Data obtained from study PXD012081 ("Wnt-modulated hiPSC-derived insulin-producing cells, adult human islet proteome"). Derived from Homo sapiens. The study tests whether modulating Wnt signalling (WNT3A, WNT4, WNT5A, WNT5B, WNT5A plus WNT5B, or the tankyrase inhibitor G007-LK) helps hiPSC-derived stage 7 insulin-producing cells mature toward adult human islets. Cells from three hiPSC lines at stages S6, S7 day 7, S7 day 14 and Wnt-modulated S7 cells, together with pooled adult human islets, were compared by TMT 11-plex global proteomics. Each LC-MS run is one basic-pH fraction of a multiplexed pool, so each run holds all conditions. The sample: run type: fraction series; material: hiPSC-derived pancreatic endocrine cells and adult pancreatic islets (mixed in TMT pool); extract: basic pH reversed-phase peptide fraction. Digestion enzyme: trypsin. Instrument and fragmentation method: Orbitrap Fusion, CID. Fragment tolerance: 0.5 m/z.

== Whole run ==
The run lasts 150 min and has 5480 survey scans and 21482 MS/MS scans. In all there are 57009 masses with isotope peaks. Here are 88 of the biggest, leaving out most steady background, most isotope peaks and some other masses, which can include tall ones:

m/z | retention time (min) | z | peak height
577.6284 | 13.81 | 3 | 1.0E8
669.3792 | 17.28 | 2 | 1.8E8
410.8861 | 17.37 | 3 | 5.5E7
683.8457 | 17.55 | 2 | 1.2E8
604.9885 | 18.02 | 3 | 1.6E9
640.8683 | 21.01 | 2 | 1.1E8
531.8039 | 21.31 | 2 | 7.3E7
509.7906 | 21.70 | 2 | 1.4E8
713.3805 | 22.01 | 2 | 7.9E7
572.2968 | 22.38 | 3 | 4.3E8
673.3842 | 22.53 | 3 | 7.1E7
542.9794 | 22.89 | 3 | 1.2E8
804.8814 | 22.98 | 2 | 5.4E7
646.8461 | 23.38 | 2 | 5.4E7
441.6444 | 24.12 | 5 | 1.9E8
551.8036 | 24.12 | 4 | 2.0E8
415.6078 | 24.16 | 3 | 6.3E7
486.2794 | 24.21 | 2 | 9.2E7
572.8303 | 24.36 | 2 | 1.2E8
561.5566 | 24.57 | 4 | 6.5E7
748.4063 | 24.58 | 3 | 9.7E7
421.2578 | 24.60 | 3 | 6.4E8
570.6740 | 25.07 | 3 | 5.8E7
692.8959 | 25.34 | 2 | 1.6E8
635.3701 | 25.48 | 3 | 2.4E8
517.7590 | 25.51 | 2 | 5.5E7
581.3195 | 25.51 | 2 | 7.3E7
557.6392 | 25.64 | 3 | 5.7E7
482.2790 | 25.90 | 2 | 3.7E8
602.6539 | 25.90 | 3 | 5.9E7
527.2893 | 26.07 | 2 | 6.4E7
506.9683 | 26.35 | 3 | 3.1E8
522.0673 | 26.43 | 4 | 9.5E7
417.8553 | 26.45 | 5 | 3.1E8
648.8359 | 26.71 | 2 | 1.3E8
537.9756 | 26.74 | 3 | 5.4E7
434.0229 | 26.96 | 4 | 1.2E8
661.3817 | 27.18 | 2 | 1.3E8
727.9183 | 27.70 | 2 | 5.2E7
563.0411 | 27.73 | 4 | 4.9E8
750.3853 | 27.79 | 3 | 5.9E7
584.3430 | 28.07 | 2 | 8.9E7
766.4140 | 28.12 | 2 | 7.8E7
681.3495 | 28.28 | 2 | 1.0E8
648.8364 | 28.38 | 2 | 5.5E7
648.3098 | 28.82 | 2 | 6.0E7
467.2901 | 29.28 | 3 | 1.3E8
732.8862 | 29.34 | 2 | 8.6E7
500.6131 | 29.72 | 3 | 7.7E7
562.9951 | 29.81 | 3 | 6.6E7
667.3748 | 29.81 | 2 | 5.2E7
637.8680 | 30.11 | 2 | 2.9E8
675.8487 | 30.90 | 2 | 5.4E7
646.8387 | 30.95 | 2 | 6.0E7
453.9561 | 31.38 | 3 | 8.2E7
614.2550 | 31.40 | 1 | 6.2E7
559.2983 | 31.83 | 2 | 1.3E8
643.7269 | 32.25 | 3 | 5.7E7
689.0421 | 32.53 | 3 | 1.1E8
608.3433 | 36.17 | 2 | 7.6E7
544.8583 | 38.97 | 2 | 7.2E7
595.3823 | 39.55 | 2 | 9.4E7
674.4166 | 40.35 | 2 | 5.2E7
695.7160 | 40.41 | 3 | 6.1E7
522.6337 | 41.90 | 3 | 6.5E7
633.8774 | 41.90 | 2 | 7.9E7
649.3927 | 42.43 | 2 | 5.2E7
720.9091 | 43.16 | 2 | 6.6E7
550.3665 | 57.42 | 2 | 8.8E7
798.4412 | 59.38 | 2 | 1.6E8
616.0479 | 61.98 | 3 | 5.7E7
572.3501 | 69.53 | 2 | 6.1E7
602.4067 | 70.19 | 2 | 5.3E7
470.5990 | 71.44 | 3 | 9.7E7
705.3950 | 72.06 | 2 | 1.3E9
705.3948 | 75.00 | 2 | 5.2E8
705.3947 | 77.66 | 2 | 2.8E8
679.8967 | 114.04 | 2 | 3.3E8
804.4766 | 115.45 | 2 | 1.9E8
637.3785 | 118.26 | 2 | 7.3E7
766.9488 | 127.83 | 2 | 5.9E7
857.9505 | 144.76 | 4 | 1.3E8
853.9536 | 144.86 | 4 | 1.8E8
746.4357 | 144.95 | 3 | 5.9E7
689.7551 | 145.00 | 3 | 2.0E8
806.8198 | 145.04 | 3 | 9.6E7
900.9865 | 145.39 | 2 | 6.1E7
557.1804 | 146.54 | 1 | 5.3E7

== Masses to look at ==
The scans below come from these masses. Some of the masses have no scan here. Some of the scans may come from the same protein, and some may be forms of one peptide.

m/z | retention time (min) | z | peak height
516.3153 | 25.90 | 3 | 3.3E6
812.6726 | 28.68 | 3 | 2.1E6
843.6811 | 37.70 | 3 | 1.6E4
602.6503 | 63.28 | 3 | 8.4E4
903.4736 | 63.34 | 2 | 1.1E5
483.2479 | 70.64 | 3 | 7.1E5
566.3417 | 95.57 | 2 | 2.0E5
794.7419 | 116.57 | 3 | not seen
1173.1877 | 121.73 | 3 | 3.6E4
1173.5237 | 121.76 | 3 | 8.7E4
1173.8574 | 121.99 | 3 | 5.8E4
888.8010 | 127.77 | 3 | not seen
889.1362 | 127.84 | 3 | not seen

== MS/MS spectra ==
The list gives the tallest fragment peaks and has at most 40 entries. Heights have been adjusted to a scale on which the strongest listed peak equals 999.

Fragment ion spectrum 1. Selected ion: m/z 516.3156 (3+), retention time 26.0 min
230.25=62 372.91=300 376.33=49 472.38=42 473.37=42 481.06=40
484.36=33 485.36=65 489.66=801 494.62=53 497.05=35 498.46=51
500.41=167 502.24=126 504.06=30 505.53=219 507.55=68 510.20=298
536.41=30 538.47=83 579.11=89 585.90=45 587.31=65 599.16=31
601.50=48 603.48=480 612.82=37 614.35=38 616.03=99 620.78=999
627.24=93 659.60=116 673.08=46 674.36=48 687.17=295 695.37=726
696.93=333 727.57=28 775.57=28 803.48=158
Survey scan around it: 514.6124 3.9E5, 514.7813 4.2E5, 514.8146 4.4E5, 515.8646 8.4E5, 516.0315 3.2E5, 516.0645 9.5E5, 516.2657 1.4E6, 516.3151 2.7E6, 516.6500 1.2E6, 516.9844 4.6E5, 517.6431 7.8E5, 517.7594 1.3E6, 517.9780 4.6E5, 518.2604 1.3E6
Fragment ions: 372.91: y_4++; 473.37: b_3; 481.06: y_6++; 616.03: y_9++; 674.36: b_5; 687.17: b_9++; 727.57: y_4-NH3; 803.48: b_6
Shortlist:
- (+229.16)-SGVNSELVK(+229.16)R 99%
Protein: Protein DEK (DEK, P35659)

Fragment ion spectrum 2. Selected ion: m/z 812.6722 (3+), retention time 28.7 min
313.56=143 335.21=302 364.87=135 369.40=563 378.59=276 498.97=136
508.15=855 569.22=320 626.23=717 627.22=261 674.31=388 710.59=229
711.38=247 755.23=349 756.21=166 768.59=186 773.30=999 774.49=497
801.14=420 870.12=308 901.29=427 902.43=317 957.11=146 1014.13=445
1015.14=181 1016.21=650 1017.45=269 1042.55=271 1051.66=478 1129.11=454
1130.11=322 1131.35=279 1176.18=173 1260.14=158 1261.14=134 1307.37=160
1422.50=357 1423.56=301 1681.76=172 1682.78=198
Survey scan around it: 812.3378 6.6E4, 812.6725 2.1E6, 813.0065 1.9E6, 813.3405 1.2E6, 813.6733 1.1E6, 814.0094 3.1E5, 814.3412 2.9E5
Fragment ions: 313.56: y_5++; 335.21: y_2; 498.97: y_9-H2O++ or y_9-NH3++; 508.15: y_9++; 569.22: y_4; 626.23: y_5; 627.22: y_5 M+1; 674.31: b_4; 710.59: y_12++; 755.23: y_6; 756.21: y_6 M+1; 768.59: y_13++; 773.30: b_5; 774.49: b_5 M+1; 870.12: y_7; 901.29: b_6; 902.43: b_6 M+1; 957.11: y_8; 1014.13: y_9; 1015.14: y_9 M+1; 1016.21: b_7; 1042.55: b_17-H2O++; 1051.66: b_17++; 1129.11: y_10; 1130.11: y_10 M+1; 1260.14: y_11; 1261.14: y_11 M+1; 1307.37: b_9; 1422.50: b_10; 1423.56: b_10 M+1; 1681.76: b_13; 1682.78: b_13 M+1
Shortlist:
- (+229.16)-LC(+57.02)NGVQDC(+57.02)MDGSDEGPHC(+57.02)R 99%
Protein: Prolow-density lipoprotein receptor-related protein 1 (LRP1, Q07954)

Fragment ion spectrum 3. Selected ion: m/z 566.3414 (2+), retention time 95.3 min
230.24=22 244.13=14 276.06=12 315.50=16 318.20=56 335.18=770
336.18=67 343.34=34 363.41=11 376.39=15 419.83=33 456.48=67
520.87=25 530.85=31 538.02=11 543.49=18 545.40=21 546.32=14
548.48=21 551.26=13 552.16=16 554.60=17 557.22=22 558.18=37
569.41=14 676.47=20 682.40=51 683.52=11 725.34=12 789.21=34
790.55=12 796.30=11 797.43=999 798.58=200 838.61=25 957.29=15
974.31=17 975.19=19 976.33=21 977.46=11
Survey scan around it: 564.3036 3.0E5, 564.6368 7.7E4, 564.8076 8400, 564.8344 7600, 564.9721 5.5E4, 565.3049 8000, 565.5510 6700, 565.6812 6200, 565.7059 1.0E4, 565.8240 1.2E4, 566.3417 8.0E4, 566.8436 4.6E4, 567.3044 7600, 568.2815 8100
Fragment ions: 318.20: y_2-NH3; 335.18: y_2; 343.34: b_1; 456.48: b_2; 545.40: y_4-H2O; 676.47: y_5; 682.40: b_4; 683.52: b_4 M+1; 797.43: b_5; 798.58: b_5 M+1
Shortlist:
- (+229.16)-LLLLDC(+57.02)R 99%
Protein: Dual specificity protein phosphatase 9 (DUSP9, Q99956) (or a close relative)

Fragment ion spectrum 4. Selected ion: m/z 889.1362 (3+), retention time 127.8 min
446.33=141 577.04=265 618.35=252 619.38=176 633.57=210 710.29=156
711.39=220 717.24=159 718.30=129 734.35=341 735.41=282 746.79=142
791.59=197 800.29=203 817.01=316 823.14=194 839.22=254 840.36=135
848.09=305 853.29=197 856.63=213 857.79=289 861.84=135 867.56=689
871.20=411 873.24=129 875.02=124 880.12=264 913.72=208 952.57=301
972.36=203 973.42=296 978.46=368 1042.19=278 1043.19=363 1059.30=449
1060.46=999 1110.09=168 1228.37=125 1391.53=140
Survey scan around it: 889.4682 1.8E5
Fragment ions: 446.33: y_4; 577.04: b_9++ or y_10++; 633.57: b_10++; 710.29: y_6; 791.59: b_13-H2O++; 800.29: b_13++; 839.22: y_7; 840.36: y_7 M+1; 848.09: b_14-H2O++; 913.72: b_15++; 952.57: y_8; 978.46: b_16++; 1059.30: b_17++; 1110.09: b_18++
Shortlist:
- (+229.16)-SRTPPEAIALC(+57.02)SSLLEYTPSSR picked at isotope +1 85%
Protein: Glycogen synthase kinase-3 alpha (GSK3A, P49840)

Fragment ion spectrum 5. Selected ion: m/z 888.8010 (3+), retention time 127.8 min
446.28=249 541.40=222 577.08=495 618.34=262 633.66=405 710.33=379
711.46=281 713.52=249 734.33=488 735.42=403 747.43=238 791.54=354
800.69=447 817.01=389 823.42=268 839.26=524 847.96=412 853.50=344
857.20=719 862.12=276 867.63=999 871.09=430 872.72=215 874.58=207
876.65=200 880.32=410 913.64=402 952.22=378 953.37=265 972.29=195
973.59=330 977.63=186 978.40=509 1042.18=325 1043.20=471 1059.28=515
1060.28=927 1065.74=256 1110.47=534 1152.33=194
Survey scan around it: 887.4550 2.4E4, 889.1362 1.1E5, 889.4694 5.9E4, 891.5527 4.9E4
Fragment ions: 446.28: y_4; 541.40: b_8++; 577.08: b_9++ or y_10++; 710.33: y_6; 713.52: b_11++; 800.69: b_13++; 839.26: y_7; 857.20: b_14++; 913.64: b_15++; 952.22: y_8; 953.37: y_8 M+1; 978.40: b_16++; 1059.28: b_17++; 1110.47: b_18++; 1152.33: y_10 or b_9
Shortlist:
- (+229.16)-SRTPPEAIALC(+57.02)SSLLEYTPSSR 90%
Protein: Glycogen synthase kinase-3 alpha (GSK3A, P49840)

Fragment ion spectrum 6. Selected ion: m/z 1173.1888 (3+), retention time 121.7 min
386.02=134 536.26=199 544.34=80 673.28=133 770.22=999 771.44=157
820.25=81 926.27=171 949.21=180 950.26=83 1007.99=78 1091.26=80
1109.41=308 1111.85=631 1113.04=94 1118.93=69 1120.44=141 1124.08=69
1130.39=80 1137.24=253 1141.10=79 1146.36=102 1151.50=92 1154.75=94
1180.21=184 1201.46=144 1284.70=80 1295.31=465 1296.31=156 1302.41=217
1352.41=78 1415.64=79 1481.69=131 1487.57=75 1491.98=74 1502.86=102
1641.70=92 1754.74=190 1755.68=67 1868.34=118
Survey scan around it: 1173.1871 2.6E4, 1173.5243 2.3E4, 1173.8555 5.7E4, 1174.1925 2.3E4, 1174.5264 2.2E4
Fragment ions: 386.02: y_4++; 536.26: y_2; 544.34: b_3; 673.28: y_3 or b_4; 770.22: y_4; 820.25: b_5; 926.27: y_6; 949.21: b_6 or y_22+++; 1091.26: b_7-H2O; 1109.41: b_7; 1111.85: y_17++; 1180.21: b_8; 1201.46: y_8; 1295.31: b_9; 1296.31: b_9 M+1; 1302.41: y_9; 1352.41: b_10; 1415.64: y_10; 1481.69: b_11; 1487.57: y_23++; 1491.98: b_24++; 1502.86: y_11; 1641.70: b_12; 1754.74: b_13; 1755.68: b_13 M+1
Shortlist:
- (+229.16)-AQDEFEC(+57.02)AN(+0.98)GEC(+57.02)INFSLTC(+57.02)DGVPHC(+57.02)K(+229.16) 98%
Protein: Prolow-density lipoprotein receptor-related protein 1 (LRP1, Q07954)

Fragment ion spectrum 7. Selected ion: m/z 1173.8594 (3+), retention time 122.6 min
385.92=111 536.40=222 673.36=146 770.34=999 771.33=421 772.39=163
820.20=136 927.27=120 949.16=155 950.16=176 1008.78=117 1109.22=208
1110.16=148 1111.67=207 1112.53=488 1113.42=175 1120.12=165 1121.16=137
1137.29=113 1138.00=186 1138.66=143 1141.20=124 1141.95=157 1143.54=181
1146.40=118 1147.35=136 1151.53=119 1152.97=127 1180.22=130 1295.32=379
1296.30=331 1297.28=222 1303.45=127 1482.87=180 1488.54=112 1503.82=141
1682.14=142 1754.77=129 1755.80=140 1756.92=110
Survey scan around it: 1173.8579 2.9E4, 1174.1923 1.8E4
Fragment ions: 385.92: y_4++; 536.40: y_2; 673.36: y_3 or b_4; 770.34: y_4; 771.33: y_4 M+1; 820.20: b_5; 949.16: y_22+++ or b_6; 1008.78: b_15++; 1109.22: b_7; 1110.16: b_7 M+1; 1180.22: b_8; 1295.32: b_9; 1296.30: b_9 M+1; 1754.77: b_13; 1755.80: b_13 M+1
Shortlist:
- (+229.16)-AQDEFEC(+57.02)AN(+0.98)GEC(+57.02)INFSLTC(+57.02)DGVPHC(+57.02)K(+229.16) picked at isotope +2 75%
Protein: Prolow-density lipoprotein receptor-related protein 1 (LRP1, Q07954), if the peptide is right

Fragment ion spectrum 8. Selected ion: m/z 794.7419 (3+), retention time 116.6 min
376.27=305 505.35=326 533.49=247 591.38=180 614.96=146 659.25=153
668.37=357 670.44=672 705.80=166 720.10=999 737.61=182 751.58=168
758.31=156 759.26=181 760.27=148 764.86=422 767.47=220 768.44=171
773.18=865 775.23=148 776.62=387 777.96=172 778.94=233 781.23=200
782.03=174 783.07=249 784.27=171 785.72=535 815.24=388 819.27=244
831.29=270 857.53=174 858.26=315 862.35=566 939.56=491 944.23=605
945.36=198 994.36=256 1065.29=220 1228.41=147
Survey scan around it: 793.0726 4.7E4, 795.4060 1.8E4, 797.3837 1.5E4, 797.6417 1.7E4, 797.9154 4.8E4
Fragment ions: 376.27: y_1; 505.35: y_2; 533.49: b_9++; 659.25: y_9++; 668.37: y_3; 670.44: b_12++; 720.10: b_13++; 775.23: b_14-H2O++; 776.62: y_11++; 815.24: y_4; 831.29: b_7; 858.26: b_15++; 939.56: b_16++; 944.23: y_5; 945.36: y_5 M+1; 994.36: b_8; 1065.29: b_9
Shortlist:
- (+229.16)-TASLSAAYAC(+57.02)GGVEFYEK(+229.16) 99%
Protein: Transmembrane protein 177 (TMEM177, Q53S58)

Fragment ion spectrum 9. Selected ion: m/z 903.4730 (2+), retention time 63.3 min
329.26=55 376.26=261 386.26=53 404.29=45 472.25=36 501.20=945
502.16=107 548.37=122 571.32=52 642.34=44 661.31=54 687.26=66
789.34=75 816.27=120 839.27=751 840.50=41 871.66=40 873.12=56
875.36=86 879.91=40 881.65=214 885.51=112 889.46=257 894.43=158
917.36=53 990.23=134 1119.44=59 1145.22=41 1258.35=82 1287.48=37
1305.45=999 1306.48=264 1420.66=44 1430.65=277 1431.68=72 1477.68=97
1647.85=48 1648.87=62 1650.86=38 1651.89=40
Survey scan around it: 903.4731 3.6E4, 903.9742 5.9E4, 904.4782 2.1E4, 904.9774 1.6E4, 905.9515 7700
Fragment ions: 329.26: b_1; 376.26: y_1; 386.26: b_2; 501.20: b_3; 502.16: b_3 M+1; 548.37: y_3; 661.31: y_4; 687.26: b_5; 816.27: b_6; 889.46: y_6; 894.43: prec-H2O++; 917.36: b_7; 990.23: y_7; 1119.44: y_8; 1145.22: b_9; 1258.35: b_10; 1305.45: y_10; 1306.48: y_10 M+1; 1420.66: y_11; 1430.65: b_12; 1431.68: b_12 M+1; 1477.68: y_12
Shortlist:
- (+229.16)-VGN(+0.98)GEETPMIGDK(+229.16) 98%
Protein: Peptidyl-prolyl cis-trans isomerase FKBP5 (FKBP5, Q13451)

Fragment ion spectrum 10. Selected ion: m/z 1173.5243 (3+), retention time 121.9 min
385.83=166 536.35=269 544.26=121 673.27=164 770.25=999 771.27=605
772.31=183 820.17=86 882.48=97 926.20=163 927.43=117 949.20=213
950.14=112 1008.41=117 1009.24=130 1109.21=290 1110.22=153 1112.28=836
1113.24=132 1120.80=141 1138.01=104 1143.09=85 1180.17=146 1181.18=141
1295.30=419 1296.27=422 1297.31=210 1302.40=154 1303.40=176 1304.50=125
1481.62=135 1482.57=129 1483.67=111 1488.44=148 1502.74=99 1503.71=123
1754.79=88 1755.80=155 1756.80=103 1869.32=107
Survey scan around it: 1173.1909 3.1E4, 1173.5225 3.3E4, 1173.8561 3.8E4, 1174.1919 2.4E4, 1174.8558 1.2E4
Fragment ions: 385.83: y_4++; 536.35: y_2; 544.26: b_3; 673.27: y_3 or b_4; 770.25: y_4; 771.27: y_4 M+1; 820.17: b_5; 882.48: y_13++; 926.20: y_6; 949.20: b_6; 950.14: b_6 M+1; 1008.41: b_15++; 1109.21: b_7; 1110.22: b_7 M+1; 1112.28: y_17++; 1180.17: b_8; 1295.30: b_9; 1296.27: b_20++; 1302.40: y_9; 1481.62: b_11; 1482.57: b_11 M+1; 1502.74: y_11
Shortlist:
- (+229.16)-AQDEFEC(+57.02)AN(+0.98)GEC(+57.02)INFSLTC(+57.02)DGVPHC(+57.02)K(+229.16) picked at isotope +1 90%
Protein: Prolow-density lipoprotein receptor-related protein 1 (LRP1, Q07954)

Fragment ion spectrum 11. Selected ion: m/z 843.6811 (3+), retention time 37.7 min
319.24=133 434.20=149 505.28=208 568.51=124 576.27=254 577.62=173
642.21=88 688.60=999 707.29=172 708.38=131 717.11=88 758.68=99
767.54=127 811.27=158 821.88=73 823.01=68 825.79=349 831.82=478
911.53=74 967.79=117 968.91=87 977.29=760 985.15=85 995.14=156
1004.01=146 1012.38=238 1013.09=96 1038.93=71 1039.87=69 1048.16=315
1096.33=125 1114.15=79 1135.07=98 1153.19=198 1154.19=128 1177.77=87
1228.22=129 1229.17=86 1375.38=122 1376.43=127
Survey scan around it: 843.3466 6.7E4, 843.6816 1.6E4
Fragment ions: 319.24: y_3; 434.20: y_4; 505.28: y_5; 576.27: y_6; 577.62: y_11++; 688.60: b_9++; 707.29: y_7; 717.11: b_10++; 767.54: b_11++; 911.53: b_13++; 967.79: b_14-H2O++; 977.29: b_14++; 985.15: b_6; 995.14: y_9; 1012.38: b_15++; 1038.93: b_16-H2O++; 1048.16: b_16++; 1114.15: b_7; 1177.77: b_19++; 1228.22: b_8; 1229.17: b_8 M+1; 1375.38: b_9; 1376.43: b_9 M+1
Shortlist:
- (+229.16)-QC(+57.02)SGYC(+57.02)ENFGTC(+57.02)QMAADGSR picked at isotope +1 95%
Protein: Prolow-density lipoprotein receptor-related protein 1 (LRP1, Q07954)

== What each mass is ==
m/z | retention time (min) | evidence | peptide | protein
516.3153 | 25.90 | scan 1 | (+229.16)-SGVNSELVK(+229.16)R | DEK
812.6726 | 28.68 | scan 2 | (+229.16)-LC(+57.02)NGVQDC(+57.02)MDGSDEGPHC(+57.02)R | LRP1
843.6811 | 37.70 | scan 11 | (+229.16)-QC(+57.02)SGYC(+57.02)ENFGTC(+57.02)QMAADGSR picked at isotope +1 | LRP1
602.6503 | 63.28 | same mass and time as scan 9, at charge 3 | (+229.16)-VGN(+0.98)GEETPMIGDK(+229.16) | FKBP5
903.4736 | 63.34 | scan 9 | (+229.16)-VGN(+0.98)GEETPMIGDK(+229.16) | FKBP5
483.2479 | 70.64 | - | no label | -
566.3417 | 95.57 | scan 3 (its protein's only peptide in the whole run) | (+229.16)-LLLLDC(+57.02)R | DUSP9 (or a close relative) (rests on one peptide)
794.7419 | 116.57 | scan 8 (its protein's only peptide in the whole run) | (+229.16)-TASLSAAYAC(+57.02)GGVEFYEK(+229.16) | TMEM177 (rests on one peptide)
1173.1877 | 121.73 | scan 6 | (+229.16)-AQDEFEC(+57.02)AN(+0.98)GEC(+57.02)INFSLTC(+57.02)DGVPHC(+57.02)K(+229.16) | LRP1
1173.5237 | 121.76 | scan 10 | (+229.16)-AQDEFEC(+57.02)AN(+0.98)GEC(+57.02)INFSLTC(+57.02)DGVPHC(+57.02)K(+229.16) picked at isotope +1 | LRP1
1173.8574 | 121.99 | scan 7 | (+229.16)-AQDEFEC(+57.02)AN(+0.98)GEC(+57.02)INFSLTC(+57.02)DGVPHC(+57.02)K(+229.16) picked at isotope +2 (uncertain) | LRP1, if the peptide is right
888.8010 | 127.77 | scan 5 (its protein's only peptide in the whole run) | (+229.16)-SRTPPEAIALC(+57.02)SSLLEYTPSSR | GSK3A (rests on one peptide)
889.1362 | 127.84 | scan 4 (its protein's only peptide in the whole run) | (+229.16)-SRTPPEAIALC(+57.02)SSLLEYTPSSR picked at isotope +1 | GSK3A (rests on one peptide)

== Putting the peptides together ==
- Scans 2, 6, 10 and 11: 3 peptides of Prolow-density lipoprotein receptor-related protein 1 (LRP1, Q07954). These scans cover residues 91-109, 2526-2551 and 4307-4326 of its 4544 residues. Scan 7 may belong here too.